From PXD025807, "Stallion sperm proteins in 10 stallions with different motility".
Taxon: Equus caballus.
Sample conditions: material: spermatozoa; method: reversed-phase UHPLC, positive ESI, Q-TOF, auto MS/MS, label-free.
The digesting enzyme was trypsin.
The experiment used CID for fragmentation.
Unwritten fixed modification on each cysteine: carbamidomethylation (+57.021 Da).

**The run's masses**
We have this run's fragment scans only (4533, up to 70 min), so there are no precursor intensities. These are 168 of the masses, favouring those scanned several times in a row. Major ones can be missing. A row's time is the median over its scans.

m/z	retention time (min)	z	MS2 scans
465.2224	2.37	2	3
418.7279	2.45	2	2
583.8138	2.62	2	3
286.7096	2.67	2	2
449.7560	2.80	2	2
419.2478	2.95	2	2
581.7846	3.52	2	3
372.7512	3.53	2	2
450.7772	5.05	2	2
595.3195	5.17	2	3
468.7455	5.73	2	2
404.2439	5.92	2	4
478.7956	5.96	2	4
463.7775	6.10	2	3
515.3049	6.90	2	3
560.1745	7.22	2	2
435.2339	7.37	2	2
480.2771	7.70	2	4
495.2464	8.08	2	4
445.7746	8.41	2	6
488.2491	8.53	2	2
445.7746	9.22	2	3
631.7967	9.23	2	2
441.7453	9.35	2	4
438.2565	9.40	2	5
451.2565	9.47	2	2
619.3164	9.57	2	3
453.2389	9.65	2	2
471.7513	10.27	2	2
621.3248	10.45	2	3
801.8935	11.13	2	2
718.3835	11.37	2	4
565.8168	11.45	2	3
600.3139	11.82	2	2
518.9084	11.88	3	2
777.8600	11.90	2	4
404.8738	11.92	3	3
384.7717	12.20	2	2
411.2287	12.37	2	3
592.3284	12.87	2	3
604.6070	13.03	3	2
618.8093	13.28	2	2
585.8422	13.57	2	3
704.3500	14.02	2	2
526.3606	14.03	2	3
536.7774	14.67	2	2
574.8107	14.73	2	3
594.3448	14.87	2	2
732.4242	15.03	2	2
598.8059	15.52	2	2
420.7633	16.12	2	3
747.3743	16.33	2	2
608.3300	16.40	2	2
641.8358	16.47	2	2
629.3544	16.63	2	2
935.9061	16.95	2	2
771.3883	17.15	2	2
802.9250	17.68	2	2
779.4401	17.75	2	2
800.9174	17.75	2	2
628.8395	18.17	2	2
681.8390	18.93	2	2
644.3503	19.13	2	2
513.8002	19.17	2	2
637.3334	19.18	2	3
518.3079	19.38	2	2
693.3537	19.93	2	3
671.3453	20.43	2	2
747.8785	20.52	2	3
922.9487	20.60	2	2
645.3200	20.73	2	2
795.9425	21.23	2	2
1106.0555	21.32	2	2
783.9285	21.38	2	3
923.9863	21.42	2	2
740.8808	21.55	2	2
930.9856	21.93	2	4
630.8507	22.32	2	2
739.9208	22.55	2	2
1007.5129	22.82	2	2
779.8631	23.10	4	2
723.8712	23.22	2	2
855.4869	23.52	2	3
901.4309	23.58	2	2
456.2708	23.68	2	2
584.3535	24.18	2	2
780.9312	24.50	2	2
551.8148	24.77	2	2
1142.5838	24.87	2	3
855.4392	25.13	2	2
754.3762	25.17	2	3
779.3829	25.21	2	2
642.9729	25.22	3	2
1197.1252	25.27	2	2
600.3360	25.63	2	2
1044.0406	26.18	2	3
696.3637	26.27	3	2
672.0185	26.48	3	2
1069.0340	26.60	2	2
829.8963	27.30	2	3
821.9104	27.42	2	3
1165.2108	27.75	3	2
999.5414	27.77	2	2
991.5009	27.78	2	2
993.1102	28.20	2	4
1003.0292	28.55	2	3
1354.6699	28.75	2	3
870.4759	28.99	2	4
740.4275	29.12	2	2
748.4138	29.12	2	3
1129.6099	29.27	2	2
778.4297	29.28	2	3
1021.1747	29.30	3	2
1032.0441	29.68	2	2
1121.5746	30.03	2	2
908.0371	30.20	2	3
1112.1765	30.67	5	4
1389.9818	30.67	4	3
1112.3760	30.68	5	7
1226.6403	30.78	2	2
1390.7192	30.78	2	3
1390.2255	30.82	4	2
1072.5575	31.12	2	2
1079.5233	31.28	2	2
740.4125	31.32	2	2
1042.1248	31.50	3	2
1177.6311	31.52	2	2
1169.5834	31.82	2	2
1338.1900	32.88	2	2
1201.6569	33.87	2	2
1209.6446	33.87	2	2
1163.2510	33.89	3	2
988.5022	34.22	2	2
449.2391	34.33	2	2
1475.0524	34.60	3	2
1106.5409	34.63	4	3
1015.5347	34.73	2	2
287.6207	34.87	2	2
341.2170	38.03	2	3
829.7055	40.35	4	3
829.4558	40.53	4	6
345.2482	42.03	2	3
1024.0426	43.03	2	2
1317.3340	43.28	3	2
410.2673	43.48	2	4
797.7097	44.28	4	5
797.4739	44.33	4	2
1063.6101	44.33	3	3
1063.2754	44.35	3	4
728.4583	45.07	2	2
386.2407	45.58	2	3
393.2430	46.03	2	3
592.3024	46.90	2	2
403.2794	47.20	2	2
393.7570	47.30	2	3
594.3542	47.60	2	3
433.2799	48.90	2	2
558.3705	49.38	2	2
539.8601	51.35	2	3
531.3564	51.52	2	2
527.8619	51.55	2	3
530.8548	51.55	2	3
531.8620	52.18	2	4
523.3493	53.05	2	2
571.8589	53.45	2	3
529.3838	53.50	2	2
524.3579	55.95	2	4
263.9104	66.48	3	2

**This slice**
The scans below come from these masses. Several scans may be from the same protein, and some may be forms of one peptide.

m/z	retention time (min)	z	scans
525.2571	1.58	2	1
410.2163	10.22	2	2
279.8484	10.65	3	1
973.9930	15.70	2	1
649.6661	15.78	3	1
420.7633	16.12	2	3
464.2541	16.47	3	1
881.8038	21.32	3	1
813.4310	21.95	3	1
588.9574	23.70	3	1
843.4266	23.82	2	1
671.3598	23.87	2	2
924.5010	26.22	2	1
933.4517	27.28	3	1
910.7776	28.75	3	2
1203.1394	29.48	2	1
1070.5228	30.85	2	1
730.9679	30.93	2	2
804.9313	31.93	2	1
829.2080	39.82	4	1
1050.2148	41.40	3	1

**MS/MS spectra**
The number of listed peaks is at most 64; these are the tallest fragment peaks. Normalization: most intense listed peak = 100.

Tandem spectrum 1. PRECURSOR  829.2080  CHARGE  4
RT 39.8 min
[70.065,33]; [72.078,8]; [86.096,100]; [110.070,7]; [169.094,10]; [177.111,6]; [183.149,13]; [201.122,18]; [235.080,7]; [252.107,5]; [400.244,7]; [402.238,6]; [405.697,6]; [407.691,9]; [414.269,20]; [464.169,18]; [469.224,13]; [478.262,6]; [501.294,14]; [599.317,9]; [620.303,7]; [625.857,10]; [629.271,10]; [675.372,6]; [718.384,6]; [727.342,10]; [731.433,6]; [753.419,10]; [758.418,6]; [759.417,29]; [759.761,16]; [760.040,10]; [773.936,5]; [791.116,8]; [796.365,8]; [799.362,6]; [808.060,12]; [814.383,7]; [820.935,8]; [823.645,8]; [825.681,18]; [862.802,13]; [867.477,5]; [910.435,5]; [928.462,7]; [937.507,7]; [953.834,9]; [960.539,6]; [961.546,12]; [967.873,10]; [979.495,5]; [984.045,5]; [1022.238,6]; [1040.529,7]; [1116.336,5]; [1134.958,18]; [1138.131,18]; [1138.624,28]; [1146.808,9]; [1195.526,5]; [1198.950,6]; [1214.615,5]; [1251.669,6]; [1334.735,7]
Leading candidate: unknown

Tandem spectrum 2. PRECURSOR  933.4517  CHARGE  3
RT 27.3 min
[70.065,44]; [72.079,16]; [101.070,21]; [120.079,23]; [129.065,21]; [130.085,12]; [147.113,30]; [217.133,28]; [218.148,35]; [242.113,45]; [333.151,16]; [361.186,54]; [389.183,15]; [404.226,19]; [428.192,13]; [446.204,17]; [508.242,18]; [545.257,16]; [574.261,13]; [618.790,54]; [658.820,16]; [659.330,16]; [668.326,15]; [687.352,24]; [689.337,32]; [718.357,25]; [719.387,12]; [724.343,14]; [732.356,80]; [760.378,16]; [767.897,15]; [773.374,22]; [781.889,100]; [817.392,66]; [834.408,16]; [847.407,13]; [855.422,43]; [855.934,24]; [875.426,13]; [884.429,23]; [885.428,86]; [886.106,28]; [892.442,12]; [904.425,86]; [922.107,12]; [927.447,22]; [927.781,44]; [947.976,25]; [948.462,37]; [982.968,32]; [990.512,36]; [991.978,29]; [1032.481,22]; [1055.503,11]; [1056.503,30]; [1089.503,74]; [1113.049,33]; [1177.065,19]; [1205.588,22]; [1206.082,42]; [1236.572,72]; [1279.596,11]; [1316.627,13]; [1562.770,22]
Leading candidate: SGPFGQIFRPDNFVFGQSGAGNNWAK
Certainty: 99%
Assigned peaks: 70.065 -> imm(P); 72.079 -> imm(V); 101.070 -> imm(Q); 120.079 -> imm(F); 129.065 -> int. GA; 130.085 -> y1-NH3; 147.113 -> y1; 218.148 -> y2; 242.113 -> b3; 361.186 -> a4; 389.183 -> b4; 404.226 -> y3; 428.192 -> b5-H2O; 446.204 -> b5; 545.257 -> y11(2+); 574.261 -> b6; 618.790 -> y12(2+); 658.820 -> b12(2+); 668.326 -> y13(2+); 687.352 -> b7; 689.337 -> y6; 732.356 -> b13(2+); 760.378 -> y7; 773.374 -> b14-NH3(2+); 781.889 -> b14(2+); 817.392 -> y8; 834.408 -> b8; 855.422 -> b15(2+); 875.426 -> b16-NH3(2+); 885.428 -> y24(3+); 904.425 -> y9; 927.447 -> precursor-H2O(3+); 927.781 -> precursor-NH3(3+); 947.976 -> b17(2+); 982.968 -> y18(2+); 990.512 -> b9; 1032.481 -> y10; 1055.503 -> b20(2+); 1056.503 -> y19(2+); 1089.503 -> y11; 1113.049 -> y20(2+); 1177.065 -> y21(2+); 1205.588 -> y22(2+); 1206.082 -> y22(2+)+i; 1236.572 -> y12; 1316.627 -> b12; 1562.770 -> b14

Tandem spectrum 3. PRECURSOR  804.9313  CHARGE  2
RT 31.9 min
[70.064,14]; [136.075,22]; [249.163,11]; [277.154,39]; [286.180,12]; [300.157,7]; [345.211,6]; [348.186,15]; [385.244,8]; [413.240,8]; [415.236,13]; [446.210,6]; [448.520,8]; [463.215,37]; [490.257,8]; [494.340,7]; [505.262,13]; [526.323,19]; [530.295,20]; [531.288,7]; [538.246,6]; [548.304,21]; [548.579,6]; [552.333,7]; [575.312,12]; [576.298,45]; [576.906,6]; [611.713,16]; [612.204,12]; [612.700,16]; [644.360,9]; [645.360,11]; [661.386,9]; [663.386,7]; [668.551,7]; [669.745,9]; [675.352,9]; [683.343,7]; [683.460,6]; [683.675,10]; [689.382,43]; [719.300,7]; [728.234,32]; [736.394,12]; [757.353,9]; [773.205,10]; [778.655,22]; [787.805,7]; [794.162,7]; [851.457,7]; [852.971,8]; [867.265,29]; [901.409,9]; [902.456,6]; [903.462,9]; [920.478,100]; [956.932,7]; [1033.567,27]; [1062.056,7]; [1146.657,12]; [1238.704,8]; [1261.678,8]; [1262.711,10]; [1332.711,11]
Leading candidate: YLADLLPSVFDSLR
Certainty: 99%
Assigned peaks: 70.064 -> imm(P); 136.075 -> imm(Y); 249.163 -> a2; 277.154 -> b2; 348.186 -> b3; 463.215 -> b4; 490.257 -> y4; 548.304 -> a5; 576.298 -> b5; 661.386 -> a6; 689.382 -> b6; 736.394 -> y6; 902.456 -> y8-H2O; 903.462 -> y8-NH3; 920.478 -> y8; 1033.567 -> y9; 1146.657 -> y10; 1261.678 -> y11; 1332.711 -> y12

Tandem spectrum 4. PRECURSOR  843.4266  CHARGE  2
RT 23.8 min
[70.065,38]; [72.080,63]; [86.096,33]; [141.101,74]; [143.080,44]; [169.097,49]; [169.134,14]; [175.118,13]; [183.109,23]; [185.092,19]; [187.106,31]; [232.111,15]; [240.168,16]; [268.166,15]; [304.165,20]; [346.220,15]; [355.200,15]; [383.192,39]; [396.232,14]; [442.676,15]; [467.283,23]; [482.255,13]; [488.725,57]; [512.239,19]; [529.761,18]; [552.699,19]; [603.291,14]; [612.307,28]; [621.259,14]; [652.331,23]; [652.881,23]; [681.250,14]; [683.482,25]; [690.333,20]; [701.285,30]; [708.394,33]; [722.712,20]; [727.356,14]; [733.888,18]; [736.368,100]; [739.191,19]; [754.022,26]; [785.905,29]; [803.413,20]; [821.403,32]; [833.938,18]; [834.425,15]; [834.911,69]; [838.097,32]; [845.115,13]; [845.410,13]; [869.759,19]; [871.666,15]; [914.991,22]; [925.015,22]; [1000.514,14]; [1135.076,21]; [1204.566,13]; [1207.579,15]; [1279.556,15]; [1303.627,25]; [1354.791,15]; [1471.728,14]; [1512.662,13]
Leading candidate: DVPAVEITHSFWER
Certainty: 90%
Assigned peaks: 70.065 -> imm(P); 72.080 -> imm(V); 86.096 -> imm(L/I); 175.118 -> y1; 187.106 -> a2; 268.166 -> int. VPA; 304.165 -> y2; 383.192 -> b4; 482.255 -> b5; 529.761 -> y8-NH3(2+); 652.331 -> y10(2+); 727.356 -> y12-H2O(2+); 736.368 -> y12(2+); 785.905 -> y13(2+); 834.425 -> precursor-H2O(2+); 834.911 -> precursor-NH3(2+); 1204.566 -> y9; 1303.627 -> y10; 1471.728 -> y12

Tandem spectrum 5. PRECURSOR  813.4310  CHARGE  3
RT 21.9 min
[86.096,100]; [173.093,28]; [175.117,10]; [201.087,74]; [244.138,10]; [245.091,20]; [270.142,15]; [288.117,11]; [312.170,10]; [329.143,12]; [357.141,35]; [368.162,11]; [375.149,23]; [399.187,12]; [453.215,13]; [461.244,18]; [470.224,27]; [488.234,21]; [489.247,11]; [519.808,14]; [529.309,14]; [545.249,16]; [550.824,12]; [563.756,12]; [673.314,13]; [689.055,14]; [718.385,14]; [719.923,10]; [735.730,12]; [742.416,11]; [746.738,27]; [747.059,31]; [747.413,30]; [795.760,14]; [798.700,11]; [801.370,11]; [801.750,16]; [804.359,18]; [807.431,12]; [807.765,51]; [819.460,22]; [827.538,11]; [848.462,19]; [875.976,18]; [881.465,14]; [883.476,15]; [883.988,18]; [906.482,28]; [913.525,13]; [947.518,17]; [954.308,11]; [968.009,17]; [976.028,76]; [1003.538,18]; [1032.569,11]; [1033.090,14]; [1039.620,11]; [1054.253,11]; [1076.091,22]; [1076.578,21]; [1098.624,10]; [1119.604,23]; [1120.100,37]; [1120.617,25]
Leading candidate: AESSLGQQEAVAQTPDPLKEIVK
Certainty: 90%
Assigned peaks: 86.096 -> imm(L/I); 173.093 -> a2; 201.087 -> b2; 288.117 -> b3; 329.143 -> int. QEA; 357.141 -> b4-H2O; 375.149 -> b4; 470.224 -> b5-H2O; 488.234 -> b5; 519.808 -> y9(2+); 545.249 -> b6; 673.314 -> b7; 746.738 -> y21(3+); 801.370 -> b8; 807.431 -> precursor-H2O(3+); 807.765 -> precursor-NH3(3+); 819.460 -> y15(2+); 883.476 -> y16(2+); 947.518 -> y17(2+); 976.028 -> y18(2+); 1032.569 -> y19(2+); 1076.091 -> y20(2+); 1119.604 -> y21(2+); 1120.100 -> y21(2+)+i

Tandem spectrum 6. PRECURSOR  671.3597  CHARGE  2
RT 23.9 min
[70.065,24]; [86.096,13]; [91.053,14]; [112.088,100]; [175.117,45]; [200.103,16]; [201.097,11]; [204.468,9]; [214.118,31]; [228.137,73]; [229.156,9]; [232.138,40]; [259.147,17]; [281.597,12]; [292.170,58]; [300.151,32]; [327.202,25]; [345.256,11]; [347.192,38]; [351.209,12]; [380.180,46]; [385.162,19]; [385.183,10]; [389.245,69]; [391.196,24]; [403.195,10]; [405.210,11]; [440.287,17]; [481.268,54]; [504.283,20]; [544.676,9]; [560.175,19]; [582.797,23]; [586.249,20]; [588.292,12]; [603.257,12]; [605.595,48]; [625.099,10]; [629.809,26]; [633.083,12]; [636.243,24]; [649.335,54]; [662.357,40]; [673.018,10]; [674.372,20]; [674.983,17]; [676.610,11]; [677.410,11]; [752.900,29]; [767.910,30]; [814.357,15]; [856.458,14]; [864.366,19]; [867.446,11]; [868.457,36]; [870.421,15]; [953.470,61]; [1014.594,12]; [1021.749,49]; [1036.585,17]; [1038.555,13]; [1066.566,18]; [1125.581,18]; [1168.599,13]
Leading candidate: unassigned

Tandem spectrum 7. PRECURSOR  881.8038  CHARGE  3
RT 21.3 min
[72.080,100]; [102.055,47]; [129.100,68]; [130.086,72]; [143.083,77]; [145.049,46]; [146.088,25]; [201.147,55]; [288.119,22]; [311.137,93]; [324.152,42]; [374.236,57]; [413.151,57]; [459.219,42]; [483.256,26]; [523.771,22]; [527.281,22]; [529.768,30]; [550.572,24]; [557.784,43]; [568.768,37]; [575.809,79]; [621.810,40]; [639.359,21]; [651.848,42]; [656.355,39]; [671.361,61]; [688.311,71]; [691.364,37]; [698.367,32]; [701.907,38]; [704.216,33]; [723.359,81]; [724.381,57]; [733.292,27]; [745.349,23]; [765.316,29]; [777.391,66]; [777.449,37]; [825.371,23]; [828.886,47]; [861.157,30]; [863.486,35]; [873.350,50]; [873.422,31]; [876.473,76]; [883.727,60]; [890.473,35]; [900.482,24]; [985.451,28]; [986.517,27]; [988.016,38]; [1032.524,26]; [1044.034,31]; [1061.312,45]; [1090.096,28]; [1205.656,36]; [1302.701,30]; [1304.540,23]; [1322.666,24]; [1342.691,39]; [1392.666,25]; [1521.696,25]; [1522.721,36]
Leading candidate: KISDINSEVQQVPLAESLKPEYR
Certainty: 90%
Assigned peaks: 72.080 -> imm(V); 102.055 -> imm(E); 557.784 -> b10(2+); 621.810 -> b11(2+); 651.848 -> y11(2+); 671.361 -> b6; 876.473 -> b16(2+); 986.517 -> b9; 1044.034 -> y18(2+); 1205.656 -> y10; 1302.701 -> y11

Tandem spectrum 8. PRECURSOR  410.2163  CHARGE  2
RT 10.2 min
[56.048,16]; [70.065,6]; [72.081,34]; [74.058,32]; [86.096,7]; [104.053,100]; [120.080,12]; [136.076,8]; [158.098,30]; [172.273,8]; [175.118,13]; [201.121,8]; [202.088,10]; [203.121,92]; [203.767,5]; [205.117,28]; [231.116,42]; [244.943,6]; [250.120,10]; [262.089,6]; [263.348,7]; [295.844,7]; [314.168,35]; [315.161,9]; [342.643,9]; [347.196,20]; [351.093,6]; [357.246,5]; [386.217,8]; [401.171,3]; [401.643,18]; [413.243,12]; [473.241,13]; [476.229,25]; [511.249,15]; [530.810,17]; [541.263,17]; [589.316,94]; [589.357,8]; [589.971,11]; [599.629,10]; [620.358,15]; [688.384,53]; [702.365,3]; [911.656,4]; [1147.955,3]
Leading candidate: MVLEAEK
Certainty: 90%
Assigned peaks: 72.081 -> imm(V); 86.096 -> imm(L/I); 104.053 -> imm(M); 203.121 -> a2; 231.116 -> b2; 314.168 -> int. LEA; 347.196 -> y3; 473.241 -> b4; 476.229 -> y4; 589.316 -> y5; 688.384 -> y6

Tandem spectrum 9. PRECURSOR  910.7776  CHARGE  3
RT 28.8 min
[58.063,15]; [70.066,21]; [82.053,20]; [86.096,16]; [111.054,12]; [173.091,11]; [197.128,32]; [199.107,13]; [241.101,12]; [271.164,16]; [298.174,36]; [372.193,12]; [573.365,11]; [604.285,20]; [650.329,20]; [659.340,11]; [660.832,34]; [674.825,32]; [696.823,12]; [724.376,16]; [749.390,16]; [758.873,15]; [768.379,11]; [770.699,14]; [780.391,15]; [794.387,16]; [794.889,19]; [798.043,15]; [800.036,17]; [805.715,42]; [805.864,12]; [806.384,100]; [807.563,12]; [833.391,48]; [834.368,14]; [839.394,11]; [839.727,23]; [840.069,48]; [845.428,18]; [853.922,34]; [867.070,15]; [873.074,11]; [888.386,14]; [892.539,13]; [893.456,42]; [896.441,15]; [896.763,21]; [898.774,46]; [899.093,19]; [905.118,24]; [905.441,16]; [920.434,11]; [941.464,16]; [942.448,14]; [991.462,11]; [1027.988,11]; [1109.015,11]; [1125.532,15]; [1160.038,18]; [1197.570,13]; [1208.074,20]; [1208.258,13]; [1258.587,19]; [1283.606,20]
Leading candidate: LTTPTYGDLNHLVSATMSGVTTCLR + a sodium ion in place of a proton (+21.982 Da) (site open)
Certainty: 40%
Assigned peaks: 70.066 -> imm(P); 86.096 -> imm(L/I); 197.128 -> b2-H2O; 298.174 -> b3-H2O; 650.329 -> y5; 659.340 -> b6-H2O; 674.825 -> b12(2+); 724.376 -> b13(2+); 749.390 -> y6; 758.873 -> b14-H2O(2+); 794.387 -> b15-H2O(2+); 794.889 -> b15-NH3(2+); 805.715 -> y22(3+); 839.394 -> y23(3+); 839.727 -> y23(3+)+i; 853.922 -> b16(2+); 873.074 -> y24(3+); 893.456 -> y8; 905.118 -> precursor-NH3(3+); 991.462 -> b19(2+); 1109.015 -> y20(2+); 1125.532 -> y10; 1208.074 -> y22(2+); 1258.587 -> y23(2+); 1283.606 -> y12

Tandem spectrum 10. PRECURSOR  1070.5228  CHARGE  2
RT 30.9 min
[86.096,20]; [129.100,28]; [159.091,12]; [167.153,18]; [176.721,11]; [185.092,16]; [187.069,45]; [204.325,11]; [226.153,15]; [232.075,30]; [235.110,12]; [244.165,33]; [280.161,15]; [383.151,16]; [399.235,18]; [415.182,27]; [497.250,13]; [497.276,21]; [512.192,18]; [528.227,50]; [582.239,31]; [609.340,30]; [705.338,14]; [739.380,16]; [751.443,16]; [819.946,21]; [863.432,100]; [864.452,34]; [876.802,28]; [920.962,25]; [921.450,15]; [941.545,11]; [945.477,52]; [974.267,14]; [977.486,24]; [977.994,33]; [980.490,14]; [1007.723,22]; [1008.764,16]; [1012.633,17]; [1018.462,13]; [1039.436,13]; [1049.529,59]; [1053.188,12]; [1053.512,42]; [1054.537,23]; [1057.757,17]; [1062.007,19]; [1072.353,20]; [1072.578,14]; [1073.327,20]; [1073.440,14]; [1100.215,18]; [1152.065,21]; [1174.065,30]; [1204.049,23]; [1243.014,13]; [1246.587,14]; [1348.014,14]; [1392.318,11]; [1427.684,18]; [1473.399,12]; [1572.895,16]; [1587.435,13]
Leading candidate: ADLDPSLDFLDSLEHDIPK
Certainty: 90%
Assigned peaks: 86.096 -> imm(L/I); 129.100 -> y1-H2O; 187.069 -> b2; 226.153 -> y2-H2O; 244.165 -> y2; 415.182 -> b4; 609.340 -> y5; 863.432 -> y15(2+); 920.962 -> y16(2+); 921.450 -> y8-NH3; 977.486 -> y17(2+); 977.994 -> y17(2+)+i; 1053.512 -> y9; 1062.007 -> precursor-NH3(2+)

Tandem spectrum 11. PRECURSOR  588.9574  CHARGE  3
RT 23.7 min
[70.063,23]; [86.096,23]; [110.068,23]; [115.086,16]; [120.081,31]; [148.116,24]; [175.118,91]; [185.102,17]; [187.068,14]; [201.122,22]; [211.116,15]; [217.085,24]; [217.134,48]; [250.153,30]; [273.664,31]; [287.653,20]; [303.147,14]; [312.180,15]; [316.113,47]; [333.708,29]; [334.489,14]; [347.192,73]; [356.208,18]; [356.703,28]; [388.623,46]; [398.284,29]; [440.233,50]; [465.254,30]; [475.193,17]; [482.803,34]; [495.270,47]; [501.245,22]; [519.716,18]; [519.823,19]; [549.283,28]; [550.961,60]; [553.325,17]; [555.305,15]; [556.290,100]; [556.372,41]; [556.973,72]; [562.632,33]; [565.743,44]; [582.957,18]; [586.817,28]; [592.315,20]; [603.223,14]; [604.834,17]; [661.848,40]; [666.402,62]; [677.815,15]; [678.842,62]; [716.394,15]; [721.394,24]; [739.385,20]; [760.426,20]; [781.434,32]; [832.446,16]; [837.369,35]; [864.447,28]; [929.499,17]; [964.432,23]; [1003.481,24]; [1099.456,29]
Leading candidate: ARPS(ph)TPFFDLLQHR
Certainty: 60%
Other candidates: ARPST(ph)PFFDLLQHR, probability 35%
Localization is not certain.
Assigned peaks (best match): 70.063 -> imm(P); 86.096 -> imm(L/I); 110.068 -> imm(H); 120.081 -> imm(F); 175.118 -> y1; 211.116 -> b2-NH3; 312.180 -> y2; 333.708 -> y5(2+); 440.233 -> y3; 495.270 -> b5-H3PO4; 501.245 -> b9-H3PO4(2+); 553.325 -> y4; 556.290 -> precursor-H3PO4(3+); 582.957 -> precursor-H2O(3+); 586.817 -> y9(2+); 592.315 -> b6-H3PO4; 666.402 -> y5; 739.385 -> b7-H3PO4; 781.434 -> y6; 837.369 -> b7; 1099.456 -> b9

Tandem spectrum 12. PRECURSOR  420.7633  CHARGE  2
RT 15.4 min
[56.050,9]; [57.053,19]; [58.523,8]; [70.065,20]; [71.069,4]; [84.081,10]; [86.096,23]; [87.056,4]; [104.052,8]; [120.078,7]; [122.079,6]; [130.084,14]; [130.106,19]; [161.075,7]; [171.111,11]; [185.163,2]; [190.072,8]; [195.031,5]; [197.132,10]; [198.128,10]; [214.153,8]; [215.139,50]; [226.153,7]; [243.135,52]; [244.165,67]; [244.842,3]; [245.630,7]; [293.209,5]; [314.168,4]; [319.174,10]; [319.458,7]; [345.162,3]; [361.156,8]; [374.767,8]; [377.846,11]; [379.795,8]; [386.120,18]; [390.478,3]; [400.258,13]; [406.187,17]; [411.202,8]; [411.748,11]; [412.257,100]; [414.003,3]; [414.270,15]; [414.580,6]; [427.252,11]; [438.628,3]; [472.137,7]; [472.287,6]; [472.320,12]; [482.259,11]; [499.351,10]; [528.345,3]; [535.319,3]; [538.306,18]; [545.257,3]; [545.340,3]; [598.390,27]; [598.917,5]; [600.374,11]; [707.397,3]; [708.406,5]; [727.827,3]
Leading candidate: LEAIVAPK
Certainty: 85%
Assigned peaks: 70.065 -> imm(P); 71.069 -> imm(P)+i; 84.081 -> imm(K-NH3); 86.096 -> imm(L/I); 130.084 -> y1-NH3; 171.111 -> int. VA; 215.139 -> a2; 226.153 -> y2-H2O; 243.135 -> b2; 244.165 -> y2; 314.168 -> b3; 414.270 -> y4; 427.252 -> b4; 598.390 -> y6

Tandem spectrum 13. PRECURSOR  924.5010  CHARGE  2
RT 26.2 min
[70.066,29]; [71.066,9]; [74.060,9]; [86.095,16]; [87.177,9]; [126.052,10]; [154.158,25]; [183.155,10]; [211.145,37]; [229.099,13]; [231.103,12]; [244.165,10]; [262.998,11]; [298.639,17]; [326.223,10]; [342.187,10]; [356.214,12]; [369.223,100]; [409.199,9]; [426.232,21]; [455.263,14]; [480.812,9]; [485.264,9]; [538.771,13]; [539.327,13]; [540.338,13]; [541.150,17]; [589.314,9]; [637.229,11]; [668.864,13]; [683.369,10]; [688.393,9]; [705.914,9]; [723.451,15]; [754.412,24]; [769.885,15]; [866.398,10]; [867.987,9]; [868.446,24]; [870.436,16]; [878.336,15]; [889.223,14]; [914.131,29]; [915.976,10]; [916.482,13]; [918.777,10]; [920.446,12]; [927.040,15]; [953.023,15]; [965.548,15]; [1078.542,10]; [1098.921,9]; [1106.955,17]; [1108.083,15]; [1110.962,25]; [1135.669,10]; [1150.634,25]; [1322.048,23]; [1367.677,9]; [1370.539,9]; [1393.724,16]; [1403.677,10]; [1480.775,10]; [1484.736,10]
Leading candidate: IPMLGWGQNQALGLPPR
Certainty: 99%
Assigned peaks: 70.066 -> imm(P); 86.095 -> imm(L/I); 211.145 -> b2; 342.187 -> b3; 369.223 -> y3; 455.263 -> b4; 539.327 -> y5; 668.864 -> y12(2+); 723.451 -> y7; 915.976 -> precursor-NH3(2+); 916.482 -> precursor-NH3(2+)+i; 965.548 -> y9; 1150.634 -> y11; 1393.724 -> y13

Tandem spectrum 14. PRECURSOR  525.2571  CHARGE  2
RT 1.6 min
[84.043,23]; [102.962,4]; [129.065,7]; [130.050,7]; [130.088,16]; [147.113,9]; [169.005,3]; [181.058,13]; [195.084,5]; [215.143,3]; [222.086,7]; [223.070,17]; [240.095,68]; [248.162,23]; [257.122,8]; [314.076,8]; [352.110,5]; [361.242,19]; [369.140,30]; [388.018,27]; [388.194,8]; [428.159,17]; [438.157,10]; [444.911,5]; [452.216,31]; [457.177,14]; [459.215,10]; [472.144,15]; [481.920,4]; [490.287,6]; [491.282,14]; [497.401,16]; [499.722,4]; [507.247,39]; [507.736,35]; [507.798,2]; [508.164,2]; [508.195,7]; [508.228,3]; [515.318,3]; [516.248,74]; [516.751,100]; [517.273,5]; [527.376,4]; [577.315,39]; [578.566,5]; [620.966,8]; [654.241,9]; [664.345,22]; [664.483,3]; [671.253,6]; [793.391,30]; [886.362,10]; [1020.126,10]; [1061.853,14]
Leading candidate: QQESSELTK
Certainty: 99%
Assigned peaks: 84.043 -> imm(E-H2O); 130.088 -> y1-NH3; 147.113 -> y1; 240.095 -> b2-NH3; 248.162 -> y2; 257.122 -> b2; 361.242 -> y3; 369.140 -> b3-NH3; 388.194 -> y7-H2O(2+); 452.216 -> y8-H2O(2+); 490.287 -> y4; 516.248 -> precursor-H2O(2+); 516.751 -> precursor-NH3(2+); 577.315 -> y5; 664.345 -> y6; 671.253 -> b6-H2O; 793.391 -> y7; 886.362 -> b8-NH3

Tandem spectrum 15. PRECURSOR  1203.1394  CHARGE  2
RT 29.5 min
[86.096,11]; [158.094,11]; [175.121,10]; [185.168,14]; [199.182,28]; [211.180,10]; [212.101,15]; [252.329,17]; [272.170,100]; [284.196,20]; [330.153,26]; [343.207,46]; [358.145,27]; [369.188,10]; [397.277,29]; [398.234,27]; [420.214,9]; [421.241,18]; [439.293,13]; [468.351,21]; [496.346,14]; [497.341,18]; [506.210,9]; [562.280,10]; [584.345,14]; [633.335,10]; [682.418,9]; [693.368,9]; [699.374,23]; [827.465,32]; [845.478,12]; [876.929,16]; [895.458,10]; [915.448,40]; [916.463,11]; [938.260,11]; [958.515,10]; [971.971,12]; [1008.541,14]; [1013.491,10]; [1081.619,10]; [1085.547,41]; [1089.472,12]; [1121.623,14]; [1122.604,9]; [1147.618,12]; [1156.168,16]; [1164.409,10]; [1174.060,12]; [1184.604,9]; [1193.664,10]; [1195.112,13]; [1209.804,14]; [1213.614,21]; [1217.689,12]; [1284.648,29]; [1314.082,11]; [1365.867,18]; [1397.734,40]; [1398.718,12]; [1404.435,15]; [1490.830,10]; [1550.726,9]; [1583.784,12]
Leading candidate: ILGLVADYYIAQGLSEDQLAPR
Certainty: 99%
Assigned peaks: 86.096 -> imm(L/I); 158.094 -> y1-NH3; 175.121 -> y1; 199.182 -> a2; 272.170 -> y2; 284.196 -> b3; 343.207 -> y3; 397.277 -> b4; 468.351 -> a5; 496.346 -> b5; 584.345 -> y5; 682.418 -> b7; 699.374 -> y6; 827.465 -> b8-H2O; 845.478 -> b8; 915.448 -> y8; 1008.541 -> b9; 1085.547 -> y10; 1121.623 -> b10; 1213.614 -> y11; 1284.648 -> y12; 1397.734 -> y13; 1490.830 -> b14

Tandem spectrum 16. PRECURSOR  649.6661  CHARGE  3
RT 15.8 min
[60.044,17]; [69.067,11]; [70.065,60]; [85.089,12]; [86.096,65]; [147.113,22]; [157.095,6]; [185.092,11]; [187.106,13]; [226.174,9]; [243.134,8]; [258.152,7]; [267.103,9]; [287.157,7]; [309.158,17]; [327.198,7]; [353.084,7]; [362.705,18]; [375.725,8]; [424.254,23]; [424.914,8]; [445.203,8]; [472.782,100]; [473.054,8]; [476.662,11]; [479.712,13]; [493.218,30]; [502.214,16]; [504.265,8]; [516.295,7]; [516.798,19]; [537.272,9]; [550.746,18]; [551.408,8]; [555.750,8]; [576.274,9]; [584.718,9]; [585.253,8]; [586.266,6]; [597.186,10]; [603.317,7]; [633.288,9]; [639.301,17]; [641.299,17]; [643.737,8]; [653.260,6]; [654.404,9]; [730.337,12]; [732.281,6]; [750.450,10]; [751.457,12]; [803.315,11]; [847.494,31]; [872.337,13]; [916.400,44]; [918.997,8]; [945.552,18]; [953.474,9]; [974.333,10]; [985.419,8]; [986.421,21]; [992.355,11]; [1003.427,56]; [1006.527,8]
Leading candidate: ADSREDEISPPPPNPVVK
Certainty: 90%
Assigned peaks: 60.044 -> imm(S); 70.065 -> imm(P); 86.096 -> imm(L/I); 147.113 -> y1; 157.095 -> int. SP-CO; 185.092 -> int. SP; 243.134 -> int. EI; 327.198 -> y6(2+); 375.725 -> y7(2+); 424.254 -> y8(2+); 472.782 -> y9(2+); 493.218 -> b9-H2O(2+); 502.214 -> b9(2+); 516.295 -> y10(2+); 550.746 -> b10(2+); 750.450 -> y7; 803.315 -> b7; 847.494 -> y8; 916.400 -> b8; 985.419 -> b9-H2O; 986.421 -> b9-NH3; 1003.427 -> b9

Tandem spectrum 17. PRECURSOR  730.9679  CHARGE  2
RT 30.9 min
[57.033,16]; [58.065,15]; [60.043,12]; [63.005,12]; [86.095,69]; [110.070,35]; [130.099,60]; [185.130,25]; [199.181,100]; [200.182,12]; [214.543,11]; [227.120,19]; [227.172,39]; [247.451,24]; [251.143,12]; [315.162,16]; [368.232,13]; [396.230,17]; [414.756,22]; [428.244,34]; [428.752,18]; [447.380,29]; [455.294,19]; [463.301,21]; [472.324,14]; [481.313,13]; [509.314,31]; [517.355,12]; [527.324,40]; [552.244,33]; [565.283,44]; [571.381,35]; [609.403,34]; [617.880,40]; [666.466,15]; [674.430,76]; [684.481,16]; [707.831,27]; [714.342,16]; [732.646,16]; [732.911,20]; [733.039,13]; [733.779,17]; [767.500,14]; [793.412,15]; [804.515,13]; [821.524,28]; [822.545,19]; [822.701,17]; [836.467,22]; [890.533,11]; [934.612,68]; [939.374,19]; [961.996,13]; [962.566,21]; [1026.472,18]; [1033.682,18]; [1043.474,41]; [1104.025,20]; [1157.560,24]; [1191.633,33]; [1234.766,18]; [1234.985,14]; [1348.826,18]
Leading candidate: ILGGSVLHLVLALR
Certainty: 99%
Assigned peaks: 86.095 -> imm(L/I); 110.070 -> imm(H); 199.181 -> a2; 200.182 -> a2+i; 227.172 -> b2; 428.244 -> b5; 455.294 -> y4-NH3; 463.301 -> int. VLHL; 472.324 -> y4; 509.314 -> b6-H2O; 517.355 -> y9(2+); 527.324 -> b6; 571.381 -> y5; 617.880 -> y12(2+); 674.430 -> y13(2+); 684.481 -> y6; 804.515 -> y7-NH3; 821.524 -> y7; 890.533 -> b9; 934.612 -> y8; 1033.682 -> y9; 1234.766 -> y12

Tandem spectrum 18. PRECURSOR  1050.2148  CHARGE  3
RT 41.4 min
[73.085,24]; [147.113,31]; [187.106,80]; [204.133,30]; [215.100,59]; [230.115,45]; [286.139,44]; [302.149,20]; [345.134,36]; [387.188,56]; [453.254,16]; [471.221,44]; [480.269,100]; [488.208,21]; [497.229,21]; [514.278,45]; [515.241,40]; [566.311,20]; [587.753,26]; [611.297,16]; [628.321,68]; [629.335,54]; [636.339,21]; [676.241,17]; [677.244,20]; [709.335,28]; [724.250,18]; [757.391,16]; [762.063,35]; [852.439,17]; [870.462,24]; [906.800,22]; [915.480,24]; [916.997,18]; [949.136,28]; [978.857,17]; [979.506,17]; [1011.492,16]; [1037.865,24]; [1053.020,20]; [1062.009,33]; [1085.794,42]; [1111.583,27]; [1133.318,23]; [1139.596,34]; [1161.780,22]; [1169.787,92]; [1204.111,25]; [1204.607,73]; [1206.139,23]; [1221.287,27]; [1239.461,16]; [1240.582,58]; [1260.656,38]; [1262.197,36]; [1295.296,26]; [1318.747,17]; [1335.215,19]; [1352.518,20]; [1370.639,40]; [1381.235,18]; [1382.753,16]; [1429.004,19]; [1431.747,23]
Leading candidate: DVATQILEGELFDFDLEVKPMLEVLVGK via the M+1 peak
Certainty: 90%
Assigned peaks: 147.113 -> y1; 187.106 -> a2; 204.133 -> y2; 215.100 -> b2; 286.139 -> b3; 387.188 -> b4; 471.221 -> int. PMLE; 497.229 -> b5-H2O; 515.241 -> b5; 611.297 -> b6-NH3; 628.321 -> b6; 852.439 -> b8-H2O; 870.462 -> b8; 1139.596 -> y20(2+); 1204.111 -> y21(2+); 1204.607 -> y21(2+)+i; 1260.656 -> y22(2+); 1381.235 -> y24(2+); 1431.747 -> y25(2+)

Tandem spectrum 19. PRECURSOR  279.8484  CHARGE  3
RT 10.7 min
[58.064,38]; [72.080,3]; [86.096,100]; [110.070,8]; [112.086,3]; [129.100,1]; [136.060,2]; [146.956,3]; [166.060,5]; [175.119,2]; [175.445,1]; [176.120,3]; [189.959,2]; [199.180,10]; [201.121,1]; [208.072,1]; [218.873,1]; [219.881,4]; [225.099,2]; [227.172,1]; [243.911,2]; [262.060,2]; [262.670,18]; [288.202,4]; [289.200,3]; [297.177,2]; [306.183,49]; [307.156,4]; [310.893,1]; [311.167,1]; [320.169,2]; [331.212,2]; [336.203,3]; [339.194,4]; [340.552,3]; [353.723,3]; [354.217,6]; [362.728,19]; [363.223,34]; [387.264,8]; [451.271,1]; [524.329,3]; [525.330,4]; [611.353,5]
Leading candidate: LISHVIR
Certainty: 99%
Assigned peaks: 72.080 -> imm(V); 86.096 -> imm(L/I); 110.070 -> imm(H); 112.086 -> imm(R-NH3); 175.119 -> y1; 199.180 -> a2; 201.121 -> int. IS; 225.099 -> int. SH; 227.172 -> b2; 262.670 -> y4(2+); 288.202 -> y2; 297.177 -> y5-H2O(2+); 306.183 -> y5(2+); 353.723 -> y6-H2O(2+); 354.217 -> y6-NH3(2+); 362.728 -> y6(2+); 387.264 -> y3; 451.271 -> b4; 524.329 -> y4; 611.353 -> y5

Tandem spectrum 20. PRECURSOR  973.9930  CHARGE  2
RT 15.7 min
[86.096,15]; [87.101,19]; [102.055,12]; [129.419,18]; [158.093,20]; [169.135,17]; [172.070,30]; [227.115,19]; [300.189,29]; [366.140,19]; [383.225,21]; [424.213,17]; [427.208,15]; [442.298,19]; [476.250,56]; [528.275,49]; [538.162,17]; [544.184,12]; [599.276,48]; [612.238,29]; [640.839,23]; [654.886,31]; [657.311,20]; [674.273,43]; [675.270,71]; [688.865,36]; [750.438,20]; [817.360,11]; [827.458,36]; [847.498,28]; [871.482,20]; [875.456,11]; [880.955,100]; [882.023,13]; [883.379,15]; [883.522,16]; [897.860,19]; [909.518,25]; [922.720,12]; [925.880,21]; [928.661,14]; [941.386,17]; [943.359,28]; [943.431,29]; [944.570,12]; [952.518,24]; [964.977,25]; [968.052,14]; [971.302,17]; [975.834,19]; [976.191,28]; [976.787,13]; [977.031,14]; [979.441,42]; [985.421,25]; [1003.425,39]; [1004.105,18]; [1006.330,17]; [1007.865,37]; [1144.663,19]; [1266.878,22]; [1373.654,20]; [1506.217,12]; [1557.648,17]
The same neutral mass as scan 16, at another charge and at about the same time. Recurring here: scan 16's b9, y7 and y8.
Leading candidate: ADSREDEISPPPPNPVVK
Certainty: 90%
Assigned peaks: 86.096 -> imm(L/I); 102.055 -> imm(E); 442.298 -> y4; 599.276 -> b11(2+); 674.273 -> b6; 750.438 -> y7; 847.498 -> y8; 880.955 -> y16(2+); 964.977 -> precursor-H2O(2+); 985.421 -> b9-H2O; 1003.425 -> b9; 1144.663 -> y11

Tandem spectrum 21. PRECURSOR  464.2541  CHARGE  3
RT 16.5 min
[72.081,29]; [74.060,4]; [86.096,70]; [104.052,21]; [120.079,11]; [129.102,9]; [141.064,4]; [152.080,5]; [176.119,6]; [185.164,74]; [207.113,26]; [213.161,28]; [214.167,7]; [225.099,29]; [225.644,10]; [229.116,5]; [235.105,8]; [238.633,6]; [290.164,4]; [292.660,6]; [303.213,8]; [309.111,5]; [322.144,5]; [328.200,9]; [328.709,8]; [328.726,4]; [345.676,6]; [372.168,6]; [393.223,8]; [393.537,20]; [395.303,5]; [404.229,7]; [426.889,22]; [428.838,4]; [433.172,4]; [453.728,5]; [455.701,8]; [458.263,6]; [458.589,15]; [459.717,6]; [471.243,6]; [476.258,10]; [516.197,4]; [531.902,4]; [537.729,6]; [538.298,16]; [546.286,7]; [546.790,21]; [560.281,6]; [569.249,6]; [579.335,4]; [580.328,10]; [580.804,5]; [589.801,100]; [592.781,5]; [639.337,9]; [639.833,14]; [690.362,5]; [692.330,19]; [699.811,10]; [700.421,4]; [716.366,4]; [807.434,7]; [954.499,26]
Leading candidate: LVSHFVEEFKR
Certainty: 99%
Assigned peaks: 72.081 -> imm(V); 86.096 -> imm(L/I); 120.079 -> imm(F); 185.164 -> a2; 213.161 -> b2; 225.099 -> int. SH; 225.644 -> y3(2+); 290.164 -> y4(2+); 292.660 -> b5(2+); 303.213 -> y2; 345.676 -> y5-H2O(2+); 372.168 -> int. SHF; 393.537 -> y9(3+); 404.229 -> y6(2+); 471.243 -> b8(2+); 546.286 -> y8(2+); 579.335 -> y4; 580.804 -> y9-H2O(2+); 589.801 -> y9(2+); 639.337 -> y10(2+); 639.833 -> y10(2+)+i; 690.362 -> y5-H2O; 807.434 -> y6; 954.499 -> y7

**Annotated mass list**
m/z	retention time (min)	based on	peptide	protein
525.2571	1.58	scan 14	QQESSELTK	LRRC37A/B like protein 1 C-terminal domain-containing protein (A0A9L0T5T2)
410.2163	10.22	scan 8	MVLEAEK	HSPA1L
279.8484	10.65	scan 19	LISHVIR	LRRC37A/B like protein 1 C-terminal domain-containing protein (A0A9L0T5T2)
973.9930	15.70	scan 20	ADSREDEISPPPPNPVVK	PRKAR1A
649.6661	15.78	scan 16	ADSREDEISPPPPNPVVK	PRKAR1A
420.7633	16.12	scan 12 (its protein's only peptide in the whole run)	LEAIVAPK	AK7 (rests on one peptide)
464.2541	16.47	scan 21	LVSHFVEEFKR	HSPA1L
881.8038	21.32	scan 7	KISDINSEVQQVPLAESLKPEYR	SPESP1
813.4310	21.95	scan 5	AESSLGQQEAVAQTPDPLKEIVK	LRRC37A/B like protein 1 C-terminal domain-containing protein (A0A9L0T5T2)
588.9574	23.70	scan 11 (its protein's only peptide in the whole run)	ARPS(ph)TPFFDLLQHR (site uncertain)	CFAP77 (rests on one peptide)
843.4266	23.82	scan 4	DVPAVEITHSFWER	MAOA
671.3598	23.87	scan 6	unlabelled	-
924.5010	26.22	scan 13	IPMLGWGQNQALGLPPR	LRRC37A/B like protein 1 C-terminal domain-containing protein (A0A9L0T5T2)
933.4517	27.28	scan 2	SGPFGQIFRPDNFVFGQSGAGNNWAK	TUBB4A
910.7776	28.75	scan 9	LTTPTYGDLNHLVSATMSGVTTCLR with a sodium ion in place of a proton (+21.982 Da); the site is not settled (only a guess)	TUBB4A, if the peptide is right
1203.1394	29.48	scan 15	ILGLVADYYIAQGLSEDQLAPR	RSPH9
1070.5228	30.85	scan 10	ADLDPSLDFLDSLEHDIPK	RSPH9
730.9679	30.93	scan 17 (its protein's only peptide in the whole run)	ILGGSVLHLVLALR	NEDD8 (rests on one peptide)
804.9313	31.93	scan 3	YLADLLPSVFDSLR	RSPH3
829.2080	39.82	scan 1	unlabelled	-
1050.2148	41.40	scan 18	DVATQILEGELFDFDLEVKPMLEVLVGK via the M+1 peak	RSPH3

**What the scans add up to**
- Scans 3 and 18: 2 peptides of Radial spoke head 3 (RSPH3, F7D4W4). These scans cover residues 323-350 and 430-443 of its 586 residues.
- Scans 5, 13, 14 and 19: 4 peptides of LRRC37A/B like protein 1 C-terminal domain-containing protein (LOC100063851, A0A9L0T5T2). These scans cover residues 170-186, 850-872, 1836-1842 and 1907-1915 of its 2060 residues.
- Scans 8 and 21: 2 peptides of Heat shock 70 kDa protein 1-like (HSPA1L, F7D7T6). These scans cover residues 239-249 and 520-526 of its 641 residues.
- Scans 10 and 15: 2 peptides of Radial spoke head protein 9 homolog (RSPH9, A0A9L0TK33). These scans cover residues 50-71 and 205-223 of its 416 residues.